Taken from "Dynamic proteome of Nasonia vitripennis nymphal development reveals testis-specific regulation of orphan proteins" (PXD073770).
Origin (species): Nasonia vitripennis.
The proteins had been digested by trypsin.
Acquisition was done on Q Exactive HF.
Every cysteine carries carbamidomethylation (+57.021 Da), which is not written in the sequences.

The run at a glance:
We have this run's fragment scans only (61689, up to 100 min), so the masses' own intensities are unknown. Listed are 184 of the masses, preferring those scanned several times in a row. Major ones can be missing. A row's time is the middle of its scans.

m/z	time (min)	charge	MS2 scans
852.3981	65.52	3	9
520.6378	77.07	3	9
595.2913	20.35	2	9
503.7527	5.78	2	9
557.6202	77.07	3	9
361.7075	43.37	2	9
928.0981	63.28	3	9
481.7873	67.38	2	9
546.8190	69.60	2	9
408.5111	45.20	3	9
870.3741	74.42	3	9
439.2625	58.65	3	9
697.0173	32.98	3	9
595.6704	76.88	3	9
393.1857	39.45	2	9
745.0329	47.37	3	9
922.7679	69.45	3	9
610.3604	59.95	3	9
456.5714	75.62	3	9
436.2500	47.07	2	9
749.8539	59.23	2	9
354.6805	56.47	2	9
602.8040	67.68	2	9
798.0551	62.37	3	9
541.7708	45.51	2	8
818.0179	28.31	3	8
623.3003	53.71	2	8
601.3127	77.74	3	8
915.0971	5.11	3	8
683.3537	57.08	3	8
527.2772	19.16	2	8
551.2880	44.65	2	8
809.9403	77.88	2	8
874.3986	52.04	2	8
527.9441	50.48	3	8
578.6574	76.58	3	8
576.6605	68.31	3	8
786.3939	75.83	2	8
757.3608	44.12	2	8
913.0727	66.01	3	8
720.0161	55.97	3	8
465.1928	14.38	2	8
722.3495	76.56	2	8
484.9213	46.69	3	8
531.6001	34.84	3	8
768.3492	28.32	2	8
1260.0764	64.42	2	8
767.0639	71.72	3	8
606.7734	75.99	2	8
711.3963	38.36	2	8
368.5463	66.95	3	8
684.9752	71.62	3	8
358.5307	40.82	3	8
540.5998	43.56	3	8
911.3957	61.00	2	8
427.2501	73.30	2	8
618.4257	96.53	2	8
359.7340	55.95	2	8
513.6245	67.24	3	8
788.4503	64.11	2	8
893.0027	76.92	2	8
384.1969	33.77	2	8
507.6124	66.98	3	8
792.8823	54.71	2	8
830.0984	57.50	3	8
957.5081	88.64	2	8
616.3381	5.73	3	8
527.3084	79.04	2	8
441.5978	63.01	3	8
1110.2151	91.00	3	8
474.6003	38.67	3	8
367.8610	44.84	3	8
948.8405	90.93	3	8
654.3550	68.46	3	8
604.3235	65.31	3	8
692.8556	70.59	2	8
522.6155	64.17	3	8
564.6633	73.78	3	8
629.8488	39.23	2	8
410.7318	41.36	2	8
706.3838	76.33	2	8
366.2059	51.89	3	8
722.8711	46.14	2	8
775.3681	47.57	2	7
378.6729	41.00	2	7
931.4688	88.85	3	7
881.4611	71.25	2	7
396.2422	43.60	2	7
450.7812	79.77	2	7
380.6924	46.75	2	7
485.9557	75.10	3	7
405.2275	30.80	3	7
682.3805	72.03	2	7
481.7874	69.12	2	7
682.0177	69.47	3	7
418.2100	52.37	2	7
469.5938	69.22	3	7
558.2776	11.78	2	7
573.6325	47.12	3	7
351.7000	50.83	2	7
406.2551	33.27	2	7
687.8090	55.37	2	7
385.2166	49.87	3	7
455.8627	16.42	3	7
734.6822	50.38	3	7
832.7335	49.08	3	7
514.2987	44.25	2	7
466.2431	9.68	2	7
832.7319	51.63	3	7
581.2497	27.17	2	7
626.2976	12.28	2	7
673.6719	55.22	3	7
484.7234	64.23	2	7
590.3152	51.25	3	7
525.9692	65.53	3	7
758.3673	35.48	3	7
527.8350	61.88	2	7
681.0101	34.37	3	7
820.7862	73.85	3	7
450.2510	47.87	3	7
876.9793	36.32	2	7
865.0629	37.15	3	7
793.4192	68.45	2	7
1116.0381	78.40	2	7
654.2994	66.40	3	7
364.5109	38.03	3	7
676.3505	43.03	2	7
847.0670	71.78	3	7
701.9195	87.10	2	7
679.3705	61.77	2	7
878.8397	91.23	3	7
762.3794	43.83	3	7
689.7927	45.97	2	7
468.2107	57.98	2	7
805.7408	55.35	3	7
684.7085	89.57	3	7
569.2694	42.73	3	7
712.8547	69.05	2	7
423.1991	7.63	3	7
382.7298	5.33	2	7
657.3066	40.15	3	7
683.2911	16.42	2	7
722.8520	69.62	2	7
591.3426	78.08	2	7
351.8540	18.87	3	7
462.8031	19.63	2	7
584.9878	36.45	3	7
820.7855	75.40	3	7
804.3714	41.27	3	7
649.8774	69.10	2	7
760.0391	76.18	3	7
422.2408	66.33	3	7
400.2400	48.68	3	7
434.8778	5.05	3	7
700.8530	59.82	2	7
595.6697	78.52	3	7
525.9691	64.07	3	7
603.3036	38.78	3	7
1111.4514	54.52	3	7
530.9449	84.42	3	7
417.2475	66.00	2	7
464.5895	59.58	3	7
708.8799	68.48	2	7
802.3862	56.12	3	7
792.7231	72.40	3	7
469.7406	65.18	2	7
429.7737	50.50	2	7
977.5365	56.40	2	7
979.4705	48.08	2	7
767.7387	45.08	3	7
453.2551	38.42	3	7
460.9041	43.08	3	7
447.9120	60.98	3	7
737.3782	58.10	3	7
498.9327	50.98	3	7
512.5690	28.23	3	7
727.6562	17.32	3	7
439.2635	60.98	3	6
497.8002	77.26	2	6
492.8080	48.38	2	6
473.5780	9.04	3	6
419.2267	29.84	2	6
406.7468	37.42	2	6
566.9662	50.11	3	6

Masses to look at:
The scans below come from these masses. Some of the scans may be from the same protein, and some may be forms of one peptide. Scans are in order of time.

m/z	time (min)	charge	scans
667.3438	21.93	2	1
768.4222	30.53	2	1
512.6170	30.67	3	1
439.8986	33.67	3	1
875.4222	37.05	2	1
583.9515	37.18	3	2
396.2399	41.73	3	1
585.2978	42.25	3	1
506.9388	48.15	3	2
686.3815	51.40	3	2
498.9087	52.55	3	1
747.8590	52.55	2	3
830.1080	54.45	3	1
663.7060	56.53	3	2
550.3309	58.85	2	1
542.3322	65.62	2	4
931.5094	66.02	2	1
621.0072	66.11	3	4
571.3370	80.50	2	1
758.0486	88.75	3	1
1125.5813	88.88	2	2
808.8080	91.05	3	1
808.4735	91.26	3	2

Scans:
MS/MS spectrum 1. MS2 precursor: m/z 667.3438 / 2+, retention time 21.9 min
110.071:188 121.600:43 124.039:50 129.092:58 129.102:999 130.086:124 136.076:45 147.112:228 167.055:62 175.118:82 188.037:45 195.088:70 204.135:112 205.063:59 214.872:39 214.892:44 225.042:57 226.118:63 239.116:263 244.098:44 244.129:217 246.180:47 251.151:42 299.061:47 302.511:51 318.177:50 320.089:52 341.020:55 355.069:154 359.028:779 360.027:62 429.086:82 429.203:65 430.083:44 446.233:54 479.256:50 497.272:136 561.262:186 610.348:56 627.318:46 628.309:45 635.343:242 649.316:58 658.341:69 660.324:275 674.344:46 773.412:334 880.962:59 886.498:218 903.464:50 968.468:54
Ions assigned:
  147.112 y1 +K
  204.135 y2 +G
  318.177 y3 +N
  446.233 y4 +Q
  660.324 y6 +VD
  886.498 y8 +LI
  205.063 b2 +GM[Oxidation]
  320.089 b3 +D
  561.262 b5 +KL
  674.344 b6 +I
  773.412 b7 +V
  129.102 y1-H2O
  130.086 y1-NH3
  429.203 y4-NH3
  497.272 b5-CH4SO
  635.343 precursor-CH4SO 2+
  658.341 precursor-H2O 2+
Proposed peptide: GM[Oxidation]DKLIVDQNGK, probability 0.99
Source protein: T-complex protein 1 subunit eta (A0A7M6UCQ1)

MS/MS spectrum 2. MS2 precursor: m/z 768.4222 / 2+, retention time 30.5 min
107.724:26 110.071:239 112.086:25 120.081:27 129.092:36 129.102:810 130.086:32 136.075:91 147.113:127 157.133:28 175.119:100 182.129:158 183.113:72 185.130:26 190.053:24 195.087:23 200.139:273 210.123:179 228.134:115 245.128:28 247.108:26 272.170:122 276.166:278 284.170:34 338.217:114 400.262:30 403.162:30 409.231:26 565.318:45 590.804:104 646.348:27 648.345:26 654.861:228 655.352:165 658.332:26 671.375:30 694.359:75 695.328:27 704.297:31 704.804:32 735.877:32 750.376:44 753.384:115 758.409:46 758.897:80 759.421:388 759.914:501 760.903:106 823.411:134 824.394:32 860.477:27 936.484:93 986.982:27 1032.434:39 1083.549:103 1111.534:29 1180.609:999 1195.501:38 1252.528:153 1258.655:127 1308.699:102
Ions assigned:
  175.119 y1 +R
  272.170 y2 +P
  409.231 y3 +H
  565.318 y5 +GV
  694.359 y6 +E
  823.411 y7 +E
  936.484 y8 +I
  1083.549 y9 +F
  1180.609 y10 +P
  590.804 y10 2+
  1308.699 y11 +K
  654.861 y11 2+
  228.134 b2 +QV
  646.348 y11-NH3 2+
  210.123 b2-H2O
  338.217 b3-H2O
  200.139 a2
  759.421 precursor-H2O 2+
  759.914 precursor-NH3 2+
  245.128 internal-PF
  110.071 Imm-H
  112.086 Imm-R-NH3
  120.081 Imm-F
Proposed peptide: QVKPFIEEGVHPR, probability 0.99
Source protein: T-complex protein 1 subunit eta (A0A7M6UCQ1)

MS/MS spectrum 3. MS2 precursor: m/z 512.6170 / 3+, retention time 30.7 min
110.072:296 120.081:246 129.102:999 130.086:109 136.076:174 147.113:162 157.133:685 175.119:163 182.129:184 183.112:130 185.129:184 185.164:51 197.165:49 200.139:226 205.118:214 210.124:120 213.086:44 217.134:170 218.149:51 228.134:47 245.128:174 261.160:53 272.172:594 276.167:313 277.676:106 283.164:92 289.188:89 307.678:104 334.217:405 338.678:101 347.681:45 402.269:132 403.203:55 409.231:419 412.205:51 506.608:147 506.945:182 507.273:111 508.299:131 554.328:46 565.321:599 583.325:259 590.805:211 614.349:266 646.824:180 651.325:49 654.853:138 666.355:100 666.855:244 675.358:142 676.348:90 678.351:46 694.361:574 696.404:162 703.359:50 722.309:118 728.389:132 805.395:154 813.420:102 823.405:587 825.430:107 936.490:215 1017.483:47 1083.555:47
The same neutral mass as scan 2, in a different charge state and at about the same time. Shared peaks include that scan's y3, y5, y6, y7, y8, y9, y10 2+ and y11 2+.
Ions assigned:
  175.119 y1 +R
  272.172 y2 +P
  409.231 y3 +H
  205.118 y3 2+
  508.299 y4 +V
  565.321 y5 +G
  283.164 y5 2+
  694.361 y6 +E
  347.681 y6 2+
  823.405 y7 +E
  412.205 y7 2+
  936.490 y8 +I
  1083.555 y9 +F
  590.805 y10 2+ +P
  654.853 y11 2+ +K
  228.134 b2 +QV
  676.348 y6-H2O
  338.678 y6-H2O 2+
  805.395 y7-H2O
  403.203 y7-H2O 2+
  210.124 b2-H2O
  583.325 b5-NH3
  696.404 b6-NH3
  200.139 a2
  506.608 precursor-H2O 3+
  506.945 precursor-NH3 3+
  217.134 internal-PF-CO
  245.128 internal-PF
  261.160 internal-FI
  110.072 Imm-H
  120.081 Imm-F
Proposed peptide: QVKPFIEEGVHPR, probability 0.99
Source protein: T-complex protein 1 subunit eta (A0A7M6UCQ1)
Apparently also in the isolation window: ALQDHLKNPDIAAK, charge 3, m/z 511.95; its peaks: y1 147.113, b2 185.129, y2 218.149, y3 289.188, y4 402.269, y6 614.349, y7 728.389

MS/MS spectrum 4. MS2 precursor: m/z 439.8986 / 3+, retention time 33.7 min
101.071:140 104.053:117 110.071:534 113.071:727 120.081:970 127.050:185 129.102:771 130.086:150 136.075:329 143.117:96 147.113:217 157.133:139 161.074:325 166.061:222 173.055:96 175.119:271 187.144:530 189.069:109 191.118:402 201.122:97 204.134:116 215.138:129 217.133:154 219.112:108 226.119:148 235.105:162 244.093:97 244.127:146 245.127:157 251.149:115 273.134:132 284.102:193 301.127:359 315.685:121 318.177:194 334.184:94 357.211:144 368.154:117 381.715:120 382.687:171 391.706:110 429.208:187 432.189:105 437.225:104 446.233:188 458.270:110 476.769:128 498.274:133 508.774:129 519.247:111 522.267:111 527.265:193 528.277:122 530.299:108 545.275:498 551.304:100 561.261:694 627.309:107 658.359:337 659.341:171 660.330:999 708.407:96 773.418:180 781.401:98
Against scan 1, the neutral mass is about 16.00 Da lighter. The peaks in common include scan 1's y1, y2, y3, y4 and y6. Moved by the same mass: scan 1's b2 to 189.069, b5 to 545.275, b6 to 658.359.
Ions assigned:
  147.113 y1 +K
  204.134 y2 +G
  318.177 y3 +N
  446.233 y4 +Q
  561.261 y5 +D
  660.330 y6 +V
  773.418 y7 +I
  189.069 b2 +GM
  432.189 b4 +DK
  545.275 b5 +L
  658.359 b6 +I
  129.102 y1-H2O
  130.086 y1-NH3
  429.208 y4-NH3
  527.265 b5-H2O
  161.074 a2
  659.341 precursor 2+
  357.211 internal-DKL
  101.071 Imm-Q
  104.053 Imm-M
Proposed peptide: GMDKLIVDQNGK, probability 0.99
Source protein: T-complex protein 1 subunit eta (A0A7M6UCQ1)

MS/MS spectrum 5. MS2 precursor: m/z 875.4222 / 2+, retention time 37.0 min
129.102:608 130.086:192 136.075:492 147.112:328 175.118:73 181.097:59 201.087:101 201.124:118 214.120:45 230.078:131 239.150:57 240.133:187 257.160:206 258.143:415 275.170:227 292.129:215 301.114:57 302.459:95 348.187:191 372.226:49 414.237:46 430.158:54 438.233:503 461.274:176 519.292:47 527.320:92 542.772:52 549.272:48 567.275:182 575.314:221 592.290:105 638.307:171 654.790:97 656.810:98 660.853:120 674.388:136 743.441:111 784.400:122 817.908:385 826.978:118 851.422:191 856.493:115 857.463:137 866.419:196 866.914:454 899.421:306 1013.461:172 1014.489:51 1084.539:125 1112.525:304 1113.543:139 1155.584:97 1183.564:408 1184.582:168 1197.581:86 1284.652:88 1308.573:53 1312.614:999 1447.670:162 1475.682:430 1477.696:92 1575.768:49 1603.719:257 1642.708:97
Ions assigned:
  147.112 y1 +K
  275.170 y2 +Q
  438.233 y3 +Y
  567.275 y4 +E
  638.307 y5 +A
  851.422 y7 +NV
  660.853 y11 2+
  817.908 y14 2+ +NAE
  230.078 b2 +DN
  301.114 b3 +A
  430.158 b4 +E
  784.400 b7 +VRV
  899.421 b8 +D
  1013.461 b9 +N
  1112.525 b10 +V
  1183.564 b11 +A
  592.290 b11 2+
  1312.614 b12 +E
  656.810 b12 2+
  1475.682 b13 +Y
  1603.719 b14 +Q
  129.102 y1-H2O
  130.086 y1-NH3
  257.160 y2-H2O
  258.143 y2-NH3
  549.272 y4-H2O
  1084.539 a10
  1447.670 a13
  866.419 precursor-H2O 2+
  866.914 precursor-NH3 2+
  201.087 internal-AE
  214.120 internal-NV
  292.129 internal-YQ
  136.075 Imm-Y
Proposed peptide: DNAEVRVDNVAEYQK, probability 0.99
Source protein: T-complex protein 1 subunit eta (A0A7M6UCQ1)

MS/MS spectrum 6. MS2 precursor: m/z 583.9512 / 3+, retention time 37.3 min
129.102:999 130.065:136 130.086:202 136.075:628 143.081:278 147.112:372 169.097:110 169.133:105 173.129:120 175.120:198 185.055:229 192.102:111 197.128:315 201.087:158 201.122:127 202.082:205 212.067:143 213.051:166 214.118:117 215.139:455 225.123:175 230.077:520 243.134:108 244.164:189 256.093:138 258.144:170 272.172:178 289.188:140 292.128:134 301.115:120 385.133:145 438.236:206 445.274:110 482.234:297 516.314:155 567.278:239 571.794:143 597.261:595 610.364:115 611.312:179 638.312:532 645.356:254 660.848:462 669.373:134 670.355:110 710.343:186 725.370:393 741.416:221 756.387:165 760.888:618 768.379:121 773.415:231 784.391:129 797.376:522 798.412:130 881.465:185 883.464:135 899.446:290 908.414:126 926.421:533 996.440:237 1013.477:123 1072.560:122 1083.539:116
The same neutral mass as scan 5, at another charge and at about the same time. Recurring here: that scan's b3, b7, b9, y1, y3, y4, y5 and y11 2+.
Ions assigned:
  147.112 y1 +K
  438.236 y3 +YQ
  567.278 y4 +E
  638.312 y5 +A
  611.312 y10 2+
  660.848 y11 2+ +V
  725.370 y12 2+ +E
  760.888 y13 2+ +A
  230.077 b2 +DN
  301.115 b3 +A
  784.391 b7
  1013.477 b9 +DN
  129.102 y1-H2O
  130.086 y1-NH3
  258.144 y2-NH3
  212.067 b2-H2O
  213.051 b2-NH3
  996.440 b9-NH3
  202.082 a2
  136.075 Imm-Y
Proposed peptide: DNAEVRVDNVAEYQK, probability 0.99
Source protein: T-complex protein 1 subunit eta (A0A7M6UCQ1)

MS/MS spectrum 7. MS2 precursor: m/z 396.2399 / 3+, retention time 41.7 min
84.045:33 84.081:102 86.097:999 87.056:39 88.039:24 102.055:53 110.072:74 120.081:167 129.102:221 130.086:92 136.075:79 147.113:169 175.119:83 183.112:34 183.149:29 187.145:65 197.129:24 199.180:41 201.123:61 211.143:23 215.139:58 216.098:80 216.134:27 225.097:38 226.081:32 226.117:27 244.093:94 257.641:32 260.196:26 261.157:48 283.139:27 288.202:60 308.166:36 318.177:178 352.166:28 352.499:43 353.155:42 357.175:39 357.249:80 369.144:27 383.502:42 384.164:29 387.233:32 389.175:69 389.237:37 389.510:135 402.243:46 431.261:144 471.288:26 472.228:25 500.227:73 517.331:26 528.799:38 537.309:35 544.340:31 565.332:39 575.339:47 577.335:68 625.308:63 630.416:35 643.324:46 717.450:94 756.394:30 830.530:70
Ions assigned:
  147.113 y1 +K
  389.237 y3 +IE
  517.331 y4 +K
  630.416 y5 +I
  717.450 y6 +S
  830.530 y7 +L
  537.309 y9 2+ +NE
  357.175 b3 +INE
  129.102 y1-H2O
  130.086 y1-NH3
  471.288 y8-H2O 2+
  528.799 y9-NH3 2+
  84.045 Imm-E-H2O
  84.081 Imm-K-NH3
  86.097 Imm-L/I
  87.056 Imm-N
  102.055 Imm-E
Proposed peptide: INELSIKIEK, probability 0.99
Source protein: T-complex protein 1 subunit eta (A0A7M6UCQ1)

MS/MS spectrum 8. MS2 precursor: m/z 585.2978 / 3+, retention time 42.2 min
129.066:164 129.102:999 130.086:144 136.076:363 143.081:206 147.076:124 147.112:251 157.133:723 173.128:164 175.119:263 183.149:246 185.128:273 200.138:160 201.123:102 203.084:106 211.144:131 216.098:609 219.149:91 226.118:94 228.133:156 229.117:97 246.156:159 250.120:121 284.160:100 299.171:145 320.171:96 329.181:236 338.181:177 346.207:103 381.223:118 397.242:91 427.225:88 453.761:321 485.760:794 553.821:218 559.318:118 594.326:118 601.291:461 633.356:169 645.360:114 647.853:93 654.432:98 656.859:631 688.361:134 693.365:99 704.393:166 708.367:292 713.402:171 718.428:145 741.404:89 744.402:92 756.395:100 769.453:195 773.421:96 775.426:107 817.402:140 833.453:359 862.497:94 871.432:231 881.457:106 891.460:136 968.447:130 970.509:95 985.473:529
Ions assigned:
  147.112 y1 +K
  633.356 y6
  704.393 y7 +A
  775.426 y8 +A
  559.318 b5
  688.361 b6 +E
  817.402 b7 +E
  129.102 y1-H2O
  130.086 y1-NH3
Proposed peptide: TRSTLEECAATALNSK isolated at M+2, probability 0.90
Source protein: T-complex protein 1 subunit eta (A0A7M6UCQ1)

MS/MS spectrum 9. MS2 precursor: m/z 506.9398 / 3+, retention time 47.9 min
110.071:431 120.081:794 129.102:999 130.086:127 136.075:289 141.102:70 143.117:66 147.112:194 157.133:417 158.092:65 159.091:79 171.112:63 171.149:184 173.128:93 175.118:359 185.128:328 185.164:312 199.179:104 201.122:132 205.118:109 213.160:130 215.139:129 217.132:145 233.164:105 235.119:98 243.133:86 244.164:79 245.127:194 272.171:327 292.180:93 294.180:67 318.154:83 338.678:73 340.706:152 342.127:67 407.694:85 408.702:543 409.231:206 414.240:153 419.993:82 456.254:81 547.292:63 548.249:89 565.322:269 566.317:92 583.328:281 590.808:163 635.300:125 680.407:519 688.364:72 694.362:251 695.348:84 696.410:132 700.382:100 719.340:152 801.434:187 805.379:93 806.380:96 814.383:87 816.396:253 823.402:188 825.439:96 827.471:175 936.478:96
Relative to scan 3, the neutral mass is about 17.03 Da lighter. The peaks in common include that scan's y2, y3, y3 2+, y5, y6, y7, y8 and y10 2+.
Ions assigned:
  175.118 y1 +R
  272.171 y2 +P
  409.231 y3 +H
  205.118 y3 2+
  565.322 y5 +GV
  694.362 y6 +E
  823.402 y7 +E
  936.478 y8 +I
  590.808 y10 2+ +PF
  583.328 b5
  696.410 b6 +I
  825.439 b7 +E
  158.092 y1-NH3
  338.678 y6-H2O 2+
  806.380 y7-NH3
  110.071 Imm-H
  120.081 Imm-F
Proposed peptide: [Gln->pyro-Glu]-QVKPFIEEGVHPR, probability 0.99
Source protein: T-complex protein 1 subunit eta (A0A7M6UCQ1)

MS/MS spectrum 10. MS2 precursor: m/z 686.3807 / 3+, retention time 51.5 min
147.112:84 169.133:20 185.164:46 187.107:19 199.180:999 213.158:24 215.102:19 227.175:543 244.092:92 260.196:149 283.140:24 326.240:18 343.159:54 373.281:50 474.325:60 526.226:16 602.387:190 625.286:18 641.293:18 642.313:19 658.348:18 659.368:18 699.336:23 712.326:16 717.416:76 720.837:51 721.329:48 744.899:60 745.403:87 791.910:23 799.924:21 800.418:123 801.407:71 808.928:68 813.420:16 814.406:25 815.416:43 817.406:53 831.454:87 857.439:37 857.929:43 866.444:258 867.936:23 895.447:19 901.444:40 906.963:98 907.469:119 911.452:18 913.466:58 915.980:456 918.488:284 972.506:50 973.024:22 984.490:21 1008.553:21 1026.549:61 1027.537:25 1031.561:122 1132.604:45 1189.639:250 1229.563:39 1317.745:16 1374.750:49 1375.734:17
Ions assigned:
  147.112 y1 +K
  260.196 y2 +L
  373.281 y3 +I
  474.325 y4 +T
  602.387 y6 +GA
  717.416 y7 +D
  831.454 y8 +N
  918.488 y9 +S
  1031.561 y10 +I
  1132.604 y11 +T
  1189.639 y12 +G
  1317.745 y13 +K
  659.368 y13 2+
  1374.750 y14 +G
  744.899 y15 2+ +N
  808.928 y16 2+ +Q
  866.444 y17 2+ +D
  915.980 y18 2+ +V
  972.506 y19 2+ +I
  227.175 b2 +LI
  326.240 b3 +V
  1026.549 b10
  799.924 y16-H2O 2+
  800.418 y16-NH3 2+
  857.439 y17-H2O 2+
  857.929 y17-NH3 2+
  906.963 y18-H2O 2+
  907.469 y18-NH3 2+
  1008.553 b10-H2O
  199.180 a2
  185.164 internal-IV-CO
  187.107 internal-VD-CO
  213.158 internal-IV
  215.102 internal-VD
  244.092 internal-DQ
  343.159 internal-VDQ
  745.403 y15 2+ iso1
Proposed peptide: LIVDQNGKGTISNDGATILK, probability 0.99
Source protein: T-complex protein 1 subunit eta (A0A7M6UCQ1)

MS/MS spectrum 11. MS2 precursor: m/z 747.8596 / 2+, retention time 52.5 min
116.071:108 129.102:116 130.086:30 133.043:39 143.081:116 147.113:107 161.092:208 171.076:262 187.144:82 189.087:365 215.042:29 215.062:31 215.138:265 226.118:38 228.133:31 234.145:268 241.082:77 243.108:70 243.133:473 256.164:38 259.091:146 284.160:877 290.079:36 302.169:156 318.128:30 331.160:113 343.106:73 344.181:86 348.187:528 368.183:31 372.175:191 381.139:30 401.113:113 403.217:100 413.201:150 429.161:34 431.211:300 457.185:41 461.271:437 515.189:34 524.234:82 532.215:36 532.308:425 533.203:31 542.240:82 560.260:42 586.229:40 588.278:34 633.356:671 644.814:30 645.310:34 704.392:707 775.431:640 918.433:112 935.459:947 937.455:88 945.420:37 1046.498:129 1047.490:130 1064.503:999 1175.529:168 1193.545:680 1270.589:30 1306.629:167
Ions assigned:
  147.113 y1 +K
  234.145 y2 +S
  348.187 y3 +N
  461.271 y4 +L
  532.308 y5 +A
  633.356 y6 +T
  704.392 y7 +A
  775.431 y8 +A
  935.459 y9 +C
  1064.503 y10 +E
  1193.545 y11 +E
  1306.629 y12 +L
  189.087 b2 +ST
  302.169 b3 +L
  431.211 b4 +E
  560.260 b5 +E
  129.102 y1-H2O
  130.086 y1-NH3
  331.160 y3-NH3
  918.433 y9-NH3
  1046.498 y10-H2O
  1175.529 y11-H2O
  644.814 y12-H2O 2+
  645.310 y12-NH3 2+
  171.076 b2-H2O
  284.160 b3-H2O
  413.201 b4-H2O
  542.240 b5-H2O
  161.092 a2
  403.217 a4
  143.081 internal-AA
  187.144 internal-TL-CO
  215.138 internal-TL
  228.133 internal-LN
  241.082 internal-EE-H2O
  243.133 internal-LE
  259.091 internal-EE
  290.079 internal-EC
  344.181 internal-TLE
  372.175 internal-LEE
  133.043 Imm-C(cam)
Proposed peptide: STLEECAATALNSK, probability 0.99
Source protein: T-complex protein 1 subunit eta (A0A7M6UCQ1)

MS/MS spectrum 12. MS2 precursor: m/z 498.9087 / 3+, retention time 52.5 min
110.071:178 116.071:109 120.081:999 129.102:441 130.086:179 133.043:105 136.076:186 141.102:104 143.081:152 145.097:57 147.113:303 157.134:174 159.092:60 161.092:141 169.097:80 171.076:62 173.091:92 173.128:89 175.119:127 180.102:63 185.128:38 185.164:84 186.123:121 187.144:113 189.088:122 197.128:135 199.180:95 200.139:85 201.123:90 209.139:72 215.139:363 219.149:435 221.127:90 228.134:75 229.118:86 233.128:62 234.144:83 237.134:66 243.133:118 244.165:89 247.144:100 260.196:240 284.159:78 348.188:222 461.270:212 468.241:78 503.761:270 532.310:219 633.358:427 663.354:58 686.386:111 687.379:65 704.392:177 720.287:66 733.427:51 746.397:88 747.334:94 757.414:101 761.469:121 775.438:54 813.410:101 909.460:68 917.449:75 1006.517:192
The same neutral mass as scan 11, in a different charge state and at about the same time. The peaks in common include scan 11's y1, y2, y3, y4, y5, y6, y7 and y8.
Ions assigned:
  147.113 y1 +K
  234.144 y2 +S
  348.188 y3 +N
  461.270 y4 +L
  532.310 y5 +A
  633.358 y6 +T
  704.392 y7 +A
  775.438 y8 +A
  468.241 y9 2+ +C
  189.088 b2 +ST
  720.287 b6
  129.102 y1-H2O
  130.086 y1-NH3
  686.386 y7-H2O
  757.414 y8-H2O
  917.449 y9-H2O
  171.076 b2-H2O
  284.159 b3-H2O
  161.092 a2
  133.043 Imm-C(cam)
Proposed peptide: STLEECAATALNSK, probability 0.99
Source protein: T-complex protein 1 subunit eta (A0A7M6UCQ1)

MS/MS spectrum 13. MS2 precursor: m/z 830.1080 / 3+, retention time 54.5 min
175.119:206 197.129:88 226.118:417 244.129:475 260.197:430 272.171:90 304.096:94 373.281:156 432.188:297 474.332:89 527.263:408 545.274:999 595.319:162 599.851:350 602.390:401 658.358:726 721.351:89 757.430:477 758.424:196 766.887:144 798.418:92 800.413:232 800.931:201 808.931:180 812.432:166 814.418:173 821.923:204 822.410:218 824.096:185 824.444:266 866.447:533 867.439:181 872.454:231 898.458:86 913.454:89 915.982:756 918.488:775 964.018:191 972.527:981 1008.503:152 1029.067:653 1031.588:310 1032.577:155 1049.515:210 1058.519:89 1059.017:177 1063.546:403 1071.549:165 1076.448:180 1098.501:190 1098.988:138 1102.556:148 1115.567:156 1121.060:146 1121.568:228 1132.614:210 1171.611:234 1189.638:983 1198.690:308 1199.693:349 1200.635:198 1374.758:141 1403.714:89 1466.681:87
Relative to scan 10, this peptide measures about 431.18 Da heavier. Shared peaks include that scan's y9, y11, y12, y14, y16 2+, y17 2+, y18 2+ and y19 2+. Shifted by that mass: scan 10's b2 to 658.358 (b6 here), b3 to 757.430 (b7 here).
Ions assigned:
  260.197 y2 +LK
  373.281 y3 +I
  474.332 y4 +T
  602.390 y6 +GA
  918.488 y9 +SND
  1031.588 y10 +I
  1132.614 y11 +T
  1189.638 y12 +G
  595.319 y12 2+
  1374.758 y14 +GK
  808.931 y16 2+ +QN
  866.447 y17 2+ +D
  915.982 y18 2+ +V
  972.527 y19 2+ +I
  1029.067 y20 2+ +L
  304.096 b3 +GMD
  432.188 b4 +K
  545.274 b5 +L
  658.358 b6 +I
  757.430 b7 +V
  872.454 b8 +D
  1058.519 b21 2+
  1171.611 b23 2+ +IL
  814.418 y8-NH3
  800.413 y16-NH3 2+
  964.018 y19-NH3 2+
  527.263 b5-H2O
  1049.515 b21-H2O 2+
  824.096 precursor-H2O 3+
  824.444 precursor-NH3 3+
  244.129 internal-DK
  1059.017 b21 2+ iso1
Proposed peptide: GMDKLIVDQNGKGTISNDGATILK, probability 0.99
Source protein: T-complex protein 1 subunit eta (A0A7M6UCQ1)

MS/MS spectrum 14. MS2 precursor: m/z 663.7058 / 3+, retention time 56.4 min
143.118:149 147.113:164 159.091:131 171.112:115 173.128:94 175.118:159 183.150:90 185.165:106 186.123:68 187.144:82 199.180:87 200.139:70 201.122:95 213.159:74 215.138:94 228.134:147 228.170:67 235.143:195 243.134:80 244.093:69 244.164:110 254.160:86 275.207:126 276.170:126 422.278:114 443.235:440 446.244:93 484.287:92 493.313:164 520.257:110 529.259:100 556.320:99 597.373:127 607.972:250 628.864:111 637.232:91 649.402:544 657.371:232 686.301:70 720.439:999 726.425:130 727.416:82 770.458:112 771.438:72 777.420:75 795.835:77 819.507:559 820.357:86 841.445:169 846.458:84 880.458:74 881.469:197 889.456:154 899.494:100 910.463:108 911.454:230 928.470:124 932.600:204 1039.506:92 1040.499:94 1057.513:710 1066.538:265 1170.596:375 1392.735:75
Ions assigned:
  147.113 y1 +K
  275.207 y2 +K
  422.278 y3 +F
  493.313 y4 +A
  649.402 y6 +GV
  720.439 y7 +A
  819.507 y8 +V
  932.600 y9 +L
  1392.735 y13
  881.469 y18 2+
  228.170 b2 +KV
  484.287 b6
  597.373 b7 +L
  841.445 b9 +ED
  928.470 b10 +S
  1057.513 b11 +E
  529.259 b11 2+
  1170.596 b12 +L
  910.463 b10-H2O
  1039.506 b11-H2O
  520.257 b11-H2O 2+
  143.118 internal-VA-CO
  171.112 internal-VA
  185.165 internal-LV-CO
  213.159 internal-LV
  215.138 internal-LE-CO
  228.134 internal-VAG
  243.134 internal-LE
  276.170 internal-FK
Proposed peptide: KVAGGALEDSELVAGVAFKK, probability 0.99
Source protein: T-complex protein 1 subunit eta (A0A7M6UCQ1)

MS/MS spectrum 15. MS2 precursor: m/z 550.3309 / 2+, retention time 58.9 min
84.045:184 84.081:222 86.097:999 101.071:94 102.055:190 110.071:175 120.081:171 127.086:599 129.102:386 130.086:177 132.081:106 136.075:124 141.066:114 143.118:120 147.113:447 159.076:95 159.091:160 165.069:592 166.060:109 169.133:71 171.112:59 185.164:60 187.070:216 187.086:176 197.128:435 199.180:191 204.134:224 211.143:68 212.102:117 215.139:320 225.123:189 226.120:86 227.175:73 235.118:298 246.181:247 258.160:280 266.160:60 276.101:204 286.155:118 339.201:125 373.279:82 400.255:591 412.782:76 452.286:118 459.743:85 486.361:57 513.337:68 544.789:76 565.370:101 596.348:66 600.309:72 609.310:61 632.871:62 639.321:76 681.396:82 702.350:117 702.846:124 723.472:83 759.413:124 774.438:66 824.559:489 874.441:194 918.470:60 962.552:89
Ions assigned:
  147.113 y1 +K
  373.279 y3 +LL
  486.361 y4 +I
  824.559 y7 +PQI
  412.782 y7 2+
  276.101 b2 +M[Oxidation]Q
  129.102 y1-H2O
  130.086 y1-NH3
  212.102 b2-CH4SO
  339.201 internal-PQI
  452.286 internal-PQII
  565.370 internal-PQIIL
  84.045 Imm-Q-NH3
  84.081 Imm-K-NH3
  86.097 Imm-L/I
  101.071 Imm-Q
Proposed peptide: M[Oxidation]QPQIILLK, probability 0.99
Source protein: T-complex protein 1 subunit eta (A0A7M6UCQ1)

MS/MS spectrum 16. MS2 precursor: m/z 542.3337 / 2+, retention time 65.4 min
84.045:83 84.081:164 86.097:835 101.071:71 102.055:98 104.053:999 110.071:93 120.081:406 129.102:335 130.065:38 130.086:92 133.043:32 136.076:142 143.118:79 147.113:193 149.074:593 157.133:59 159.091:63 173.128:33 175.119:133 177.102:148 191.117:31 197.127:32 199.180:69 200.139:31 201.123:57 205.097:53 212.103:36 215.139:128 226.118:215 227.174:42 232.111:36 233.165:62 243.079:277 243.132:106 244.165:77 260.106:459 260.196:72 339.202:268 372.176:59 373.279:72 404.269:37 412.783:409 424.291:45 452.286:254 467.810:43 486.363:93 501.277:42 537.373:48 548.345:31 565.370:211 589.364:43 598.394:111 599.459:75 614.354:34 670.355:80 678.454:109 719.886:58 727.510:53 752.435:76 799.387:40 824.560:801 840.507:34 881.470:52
Relative to scan 15, the neutral mass is about 15.99 Da lighter. Shared peaks include that scan's y1, y3, y4, y7 and y7 2+. Shifted by that mass: scan 15's b2 to 260.106.
Ions assigned:
  147.113 y1 +K
  260.196 y2 +L
  373.279 y3 +L
  486.363 y4 +I
  727.510 y6 +QI
  824.560 y7 +P
  412.783 y7 2+
  260.106 b2 +MQ
  129.102 y1-H2O
  130.086 y1-NH3
  404.269 y7-NH3 2+
  243.079 b2-NH3
  232.111 a2
  199.180 internal-II-CO
  226.118 internal-QP
  227.174 internal-II
  339.202 internal-PQI
  452.286 internal-PQII
  565.370 internal-PQIIL
  678.454 internal-PQIILL
  84.045 Imm-Q-NH3
  84.081 Imm-K-NH3
  86.097 Imm-L/I
  101.071 Imm-Q
  104.053 Imm-M
Proposed peptide: MQPQIILLK, probability 0.99
Source protein: T-complex protein 1 subunit eta (A0A7M6UCQ1)

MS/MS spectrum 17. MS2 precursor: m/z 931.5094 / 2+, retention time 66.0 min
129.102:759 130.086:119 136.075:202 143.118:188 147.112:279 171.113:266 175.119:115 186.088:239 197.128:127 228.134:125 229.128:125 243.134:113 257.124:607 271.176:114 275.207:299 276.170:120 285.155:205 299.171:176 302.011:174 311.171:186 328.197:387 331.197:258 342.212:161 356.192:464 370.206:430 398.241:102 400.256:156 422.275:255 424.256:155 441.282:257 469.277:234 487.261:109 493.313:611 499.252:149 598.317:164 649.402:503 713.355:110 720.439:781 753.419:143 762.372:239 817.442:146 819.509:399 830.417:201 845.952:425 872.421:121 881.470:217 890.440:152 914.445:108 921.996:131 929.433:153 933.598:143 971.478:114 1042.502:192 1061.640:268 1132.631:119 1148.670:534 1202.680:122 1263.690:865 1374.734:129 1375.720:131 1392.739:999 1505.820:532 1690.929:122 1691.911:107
Ions assigned:
  147.112 y1 +K
  275.207 y2 +K
  422.275 y3 +F
  493.313 y4 +A
  649.402 y6 +GV
  720.439 y7 +A
  819.509 y8 +V
  1061.640 y10 +EL
  1148.670 y11 +S
  1263.690 y12 +D
  1392.739 y13 +E
  1505.820 y14 +L
  753.419 y14 2+
  817.442 y16 2+ +GA
  845.952 y17 2+ +G
  881.470 y18 2+ +A
  171.113 b2 +VA
  228.134 b3 +G
  285.155 b4 +G
  356.192 b5 +A
  469.277 b6 +L
  598.317 b7 +E
  1042.502 b11
  129.102 y1-H2O
  130.086 y1-NH3
  1374.734 y13-H2O
  1375.720 y13-NH3
  143.118 a2
  328.197 a5
  441.282 a6
  921.996 precursor-H2O 2+
  186.088 internal-AGG
  243.134 internal-LE
  257.124 internal-AGGA
  276.170 internal-FK
  299.171 internal-GGAL
Proposed peptide: VAGGALEDSELVAGVAFKK isolated at M+1, probability 0.99
Source protein: T-complex protein 1 subunit eta (A0A7M6UCQ1)

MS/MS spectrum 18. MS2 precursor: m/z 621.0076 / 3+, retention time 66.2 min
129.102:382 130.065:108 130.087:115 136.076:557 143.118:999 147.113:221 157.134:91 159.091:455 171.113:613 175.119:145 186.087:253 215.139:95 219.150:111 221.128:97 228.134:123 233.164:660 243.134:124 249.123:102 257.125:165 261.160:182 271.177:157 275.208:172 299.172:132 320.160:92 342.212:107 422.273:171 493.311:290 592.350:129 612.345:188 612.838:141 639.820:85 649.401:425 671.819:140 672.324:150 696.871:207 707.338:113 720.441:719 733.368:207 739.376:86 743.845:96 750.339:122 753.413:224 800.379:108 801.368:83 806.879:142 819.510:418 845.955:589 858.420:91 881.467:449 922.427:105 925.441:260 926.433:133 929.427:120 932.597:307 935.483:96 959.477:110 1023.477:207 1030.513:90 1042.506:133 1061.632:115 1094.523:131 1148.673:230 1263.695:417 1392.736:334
Compared with scan 14, the neutral mass is about 128.09 Da lighter. The peaks in common include that scan's y3, y4, y6, y7, y8, y9, y13 and y18 2+. Moved by the same mass: that scan's b10 to 800.379 (b9 here), b11 to 929.427 (b10 here), b12 to 1042.506 (b11 here).
Ions assigned:
  147.113 y1 +K
  275.208 y2 +K
  422.273 y3 +F
  493.311 y4 +A
  649.401 y6 +GV
  720.441 y7 +A
  819.510 y8 +V
  932.597 y9 +L
  1061.632 y10 +E
  1148.673 y11 +S
  1263.695 y12 +D
  1392.736 y13 +E
  696.871 y13 2+
  753.413 y14 2+ +L
  845.955 y17 2+ +GGA
  881.467 y18 2+ +A
  171.113 b2 +VA
  228.134 b3 +G
  800.379 b9
  929.427 b10 +E
  1042.506 b11 +L
  129.102 y1-H2O
  130.087 y1-NH3
  143.118 a2
  186.087 internal-AGG
  215.139 internal-LE-CO
  243.134 internal-LE
  257.125 internal-AGGA
  299.172 internal-GGAL
Proposed peptide: VAGGALEDSELVAGVAFKK, probability 0.99
Source protein: T-complex protein 1 subunit eta (A0A7M6UCQ1)

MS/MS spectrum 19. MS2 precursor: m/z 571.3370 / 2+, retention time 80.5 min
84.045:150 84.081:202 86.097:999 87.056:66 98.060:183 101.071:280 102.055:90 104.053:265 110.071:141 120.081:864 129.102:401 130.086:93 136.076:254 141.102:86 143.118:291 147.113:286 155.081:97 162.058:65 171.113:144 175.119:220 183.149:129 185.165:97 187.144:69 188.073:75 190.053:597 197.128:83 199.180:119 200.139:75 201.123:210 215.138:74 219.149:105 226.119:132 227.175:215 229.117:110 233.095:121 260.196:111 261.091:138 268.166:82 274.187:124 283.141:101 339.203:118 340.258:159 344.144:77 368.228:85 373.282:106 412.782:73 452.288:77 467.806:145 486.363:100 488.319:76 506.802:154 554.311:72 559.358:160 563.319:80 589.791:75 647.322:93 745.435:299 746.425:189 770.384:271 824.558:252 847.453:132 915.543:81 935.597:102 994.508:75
Against scan 15, the neutral mass is about 42.01 Da heavier. The peaks in common include scan 15's y1, y3, y4, y7 and y7 2+.
Ions assigned:
  147.113 y1 +K
  260.196 y2 +L
  373.282 y3 +L
  486.363 y4 +I
  824.558 y7 +PQI
  412.782 y7 2+
  190.053 b1 +[Acetyl]-M[Oxidation]
  129.102 y1-H2O
  130.086 y1-NH3
  935.597 y8-NH3
  162.058 a1
  339.203 internal-PQI
  340.258 internal-IIL
  452.288 internal-PQII
  84.045 Imm-Q-NH3
  84.081 Imm-K-NH3
  86.097 Imm-L/I
  101.071 Imm-Q
  104.053 Imm-M
Proposed peptide: [Acetyl]-M[Oxidation]QPQIILLK, probability 0.99
Source protein: T-complex protein 1 subunit eta (A0A7M6UCQ1)
Apparently also in the isolation window: AGPGLWASLIR, charge 2, m/z 570.83; its peaks: y1 175.119, b3 226.119, b4 283.141, y4 488.319, y5 559.358, y6 745.435, y8 915.543

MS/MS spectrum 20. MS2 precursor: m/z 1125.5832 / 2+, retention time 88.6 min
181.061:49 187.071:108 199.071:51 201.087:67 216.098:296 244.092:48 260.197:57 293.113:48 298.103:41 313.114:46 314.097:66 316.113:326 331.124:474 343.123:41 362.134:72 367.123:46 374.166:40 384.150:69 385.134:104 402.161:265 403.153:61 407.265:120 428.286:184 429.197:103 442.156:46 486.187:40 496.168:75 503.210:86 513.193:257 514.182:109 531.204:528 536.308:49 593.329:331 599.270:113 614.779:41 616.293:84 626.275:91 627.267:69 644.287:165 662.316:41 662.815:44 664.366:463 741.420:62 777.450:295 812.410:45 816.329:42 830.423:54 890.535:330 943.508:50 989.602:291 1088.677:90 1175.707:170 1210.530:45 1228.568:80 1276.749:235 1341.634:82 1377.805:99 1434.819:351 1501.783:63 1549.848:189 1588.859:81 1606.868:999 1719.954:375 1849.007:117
Ions assigned:
  260.197 y2 +LK
  407.265 y3 +F
  536.308 y4 +E
  593.329 y5 +G
  664.366 y6 +A
  777.450 y7 +L
  890.535 y8 +L
  989.602 y9 +V
  1088.677 y10 +V
  1175.707 y11 +S
  1276.749 y12 +T
  1377.805 y13 +T
  1434.819 y14 +G
  1549.848 y15 +D
  1606.868 y16 +G
  1719.954 y17 +I
  1849.007 y18 +E
  216.098 b2 +SQ
  331.124 b3 +D
  402.161 b4 +A
  531.204 b5 +E
  644.287 b6 +I
  816.329 b8 +GD
  1588.859 y16-H2O
  199.071 b2-NH3
  313.114 b3-H2O
  314.097 b3-NH3
  384.150 b4-H2O
  385.134 b4-NH3
  513.193 b5-H2O
  514.182 b5-NH3
  626.275 b6-H2O
  627.267 b6-NH3
  374.166 a4
  503.210 a5
  616.293 a6
  187.071 internal-DA
  201.087 internal-AE
  244.092 internal-QD
  298.103 internal-DAE-H2O
  316.113 internal-DAE
  429.197 internal-DAEI
Proposed peptide: SQDAEIGDGTTSVVLLAGEFLK, probability 0.99
Source protein: T-complex protein 1 subunit eta (A0A7M6UCQ1)

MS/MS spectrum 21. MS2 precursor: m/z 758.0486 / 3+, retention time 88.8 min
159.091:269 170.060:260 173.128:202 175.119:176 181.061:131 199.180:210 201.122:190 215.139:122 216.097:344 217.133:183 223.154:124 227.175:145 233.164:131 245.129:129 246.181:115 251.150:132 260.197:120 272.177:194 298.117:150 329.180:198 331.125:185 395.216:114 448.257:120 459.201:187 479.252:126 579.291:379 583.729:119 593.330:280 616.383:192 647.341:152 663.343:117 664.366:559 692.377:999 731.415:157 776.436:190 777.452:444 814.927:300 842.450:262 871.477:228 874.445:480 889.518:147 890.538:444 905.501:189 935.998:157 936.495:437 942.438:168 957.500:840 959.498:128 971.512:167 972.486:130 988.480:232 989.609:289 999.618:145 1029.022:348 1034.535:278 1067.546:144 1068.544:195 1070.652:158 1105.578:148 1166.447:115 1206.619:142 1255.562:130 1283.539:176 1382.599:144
Compared with scan 20, this peptide measures about 21.97 Da heavier. The peaks in common include scan 20's b2, b3, y2, y5, y6, y7, y8 and y9.
Ions assigned:
  260.197 y2 +LK
  593.330 y5 +GEF
  664.366 y6 +A
  777.452 y7 +L
  890.538 y8 +L
  989.609 y9 +V
  814.927 y16 2+
  871.477 y17 2+ +I
  935.998 y18 2+ +E
  971.512 y19 2+ +A
  1029.022 y20 2+ +D
  216.097 b2 +SQ
  331.125 b3 +D
  1283.539 b13
  1382.599 b14 +V
  647.341 y6-NH3
  1070.652 y10-H2O
  1166.447 b12-H2O
Proposed peptide: SQDAEIGDGTTSVVLLAGEFLK, carrying a sodium ion in place of a proton (+21.982 Da) at an undetermined site, probability 0.90
Source protein: T-complex protein 1 subunit eta (A0A7M6UCQ1)

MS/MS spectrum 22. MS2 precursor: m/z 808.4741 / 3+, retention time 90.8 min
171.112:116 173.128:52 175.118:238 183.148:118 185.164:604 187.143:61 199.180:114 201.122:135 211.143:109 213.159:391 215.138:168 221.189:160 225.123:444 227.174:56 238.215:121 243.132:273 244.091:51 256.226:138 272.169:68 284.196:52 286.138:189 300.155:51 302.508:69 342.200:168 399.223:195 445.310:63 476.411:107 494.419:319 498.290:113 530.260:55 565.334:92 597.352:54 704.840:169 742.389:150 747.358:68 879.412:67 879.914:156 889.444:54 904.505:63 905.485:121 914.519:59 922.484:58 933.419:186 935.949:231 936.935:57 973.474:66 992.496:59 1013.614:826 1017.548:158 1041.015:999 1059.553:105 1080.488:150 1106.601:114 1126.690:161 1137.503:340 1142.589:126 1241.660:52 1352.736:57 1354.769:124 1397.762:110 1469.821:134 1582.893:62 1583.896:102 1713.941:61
Ions assigned:
  445.310 y4
  1013.614 y9
  1126.690 y10 +L
  1469.821 y13 +DDL
  1582.893 y14 +L
  1713.941 y15 +M
  213.159 b2 +LV
  498.290 b5 +VDA
  597.352 b6 +V
  185.164 a2
  284.196 internal-AVL
  286.138 internal-VDA
  342.200 internal-DLL
  399.223 internal-DAVL
  1583.896 y14 iso1
Proposed peptide: LVVDAVLMLDDLLPLNMIGIKK, probability 0.90
Source protein: T-complex protein 1 subunit eta (A0A7M6UCQ1)
Apparently also in the isolation window: QQGITDVFIGLIGFGEGMTWPR, charge 3, m/z 808.08; its peaks: y1 175.118, y2 272.169, y6 747.358, y8 933.419, y9 1080.488, y10 1137.503

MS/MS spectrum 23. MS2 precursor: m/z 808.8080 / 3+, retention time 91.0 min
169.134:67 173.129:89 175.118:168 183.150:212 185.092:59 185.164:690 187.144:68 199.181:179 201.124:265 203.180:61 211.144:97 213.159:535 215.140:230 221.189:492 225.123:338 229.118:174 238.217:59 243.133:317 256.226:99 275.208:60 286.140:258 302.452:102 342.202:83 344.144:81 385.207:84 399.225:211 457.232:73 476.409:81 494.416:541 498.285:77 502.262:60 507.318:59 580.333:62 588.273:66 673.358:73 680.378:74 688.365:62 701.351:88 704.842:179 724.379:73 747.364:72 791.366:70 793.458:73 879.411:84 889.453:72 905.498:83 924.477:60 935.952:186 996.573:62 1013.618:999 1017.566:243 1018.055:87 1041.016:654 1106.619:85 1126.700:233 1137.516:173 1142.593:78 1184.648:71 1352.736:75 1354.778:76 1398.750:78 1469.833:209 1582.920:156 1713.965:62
Ions assigned:
  275.208 y2 +KK
  1013.618 y9
  507.318 y9 2+
  1126.700 y10 +L
  1469.833 y13 +DDL
  1582.920 y14 +L
  1713.965 y15 +M
  213.159 b2 +LV
  498.285 b5 +VDA
  185.164 a2
  286.140 internal-VDA
  342.202 internal-DLL
  344.144 internal-LDD
  385.207 internal-VVDA
  399.225 internal-DAVL
Proposed peptide: LVVDAVLMLDDLLPLNMIGIKK isolated at M+1, probability 0.90
Source protein: T-complex protein 1 subunit eta (A0A7M6UCQ1)

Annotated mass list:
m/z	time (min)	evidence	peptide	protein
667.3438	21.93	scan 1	GM[Oxidation]DKLIVDQNGK	T-complex protein 1 subunit eta (A0A7M6UCQ1)
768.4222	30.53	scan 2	QVKPFIEEGVHPR	T-complex protein 1 subunit eta (A0A7M6UCQ1)
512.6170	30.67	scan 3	QVKPFIEEGVHPR	T-complex protein 1 subunit eta (A0A7M6UCQ1)
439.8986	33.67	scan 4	GMDKLIVDQNGK	T-complex protein 1 subunit eta (A0A7M6UCQ1)
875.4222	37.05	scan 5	DNAEVRVDNVAEYQK	T-complex protein 1 subunit eta (A0A7M6UCQ1)
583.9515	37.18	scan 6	DNAEVRVDNVAEYQK	T-complex protein 1 subunit eta (A0A7M6UCQ1)
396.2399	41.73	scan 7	INELSIKIEK	T-complex protein 1 subunit eta (A0A7M6UCQ1)
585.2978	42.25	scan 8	TRSTLEECAATALNSK isolated at M+2	T-complex protein 1 subunit eta (A0A7M6UCQ1)
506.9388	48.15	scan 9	[Gln->pyro-Glu]-QVKPFIEEGVHPR	T-complex protein 1 subunit eta (A0A7M6UCQ1)
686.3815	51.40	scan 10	LIVDQNGKGTISNDGATILK	T-complex protein 1 subunit eta (A0A7M6UCQ1)
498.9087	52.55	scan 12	STLEECAATALNSK	T-complex protein 1 subunit eta (A0A7M6UCQ1)
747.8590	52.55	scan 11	STLEECAATALNSK	T-complex protein 1 subunit eta (A0A7M6UCQ1)
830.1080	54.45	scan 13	GMDKLIVDQNGKGTISNDGATILK	T-complex protein 1 subunit eta (A0A7M6UCQ1)
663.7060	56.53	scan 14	KVAGGALEDSELVAGVAFKK	T-complex protein 1 subunit eta (A0A7M6UCQ1)
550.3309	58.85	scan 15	M[Oxidation]QPQIILLK	T-complex protein 1 subunit eta (A0A7M6UCQ1)
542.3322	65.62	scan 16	MQPQIILLK	T-complex protein 1 subunit eta (A0A7M6UCQ1)
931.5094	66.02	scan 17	VAGGALEDSELVAGVAFKK isolated at M+1	T-complex protein 1 subunit eta (A0A7M6UCQ1)
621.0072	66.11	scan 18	VAGGALEDSELVAGVAFKK	T-complex protein 1 subunit eta (A0A7M6UCQ1)
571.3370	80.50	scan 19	[Acetyl]-M[Oxidation]QPQIILLK	T-complex protein 1 subunit eta (A0A7M6UCQ1)
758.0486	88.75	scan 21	SQDAEIGDGTTSVVLLAGEFLK plus a sodium ion in place of a proton (+21.982 Da), site not determined	T-complex protein 1 subunit eta (A0A7M6UCQ1)
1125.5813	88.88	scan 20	SQDAEIGDGTTSVVLLAGEFLK	T-complex protein 1 subunit eta (A0A7M6UCQ1)
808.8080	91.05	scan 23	LVVDAVLMLDDLLPLNMIGIKK isolated at M+1	T-complex protein 1 subunit eta (A0A7M6UCQ1)
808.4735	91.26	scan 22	LVVDAVLMLDDLLPLNMIGIKK	T-complex protein 1 subunit eta (A0A7M6UCQ1)

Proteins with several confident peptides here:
- Scans 1, 2, 3, 4, 5, 6, 7, 8, 9, 10, 11, 12, 13, 14, 15, 16, 17, 18, 19, 20, 21, 22 and 23: 13 peptides of T-complex protein 1 subunit eta (A0A7M6UCQ1). These scans cover residues 1-9, 43-66, 84-118, 135-144, 150-165, 177-217 and 250-264 of its 541 residues.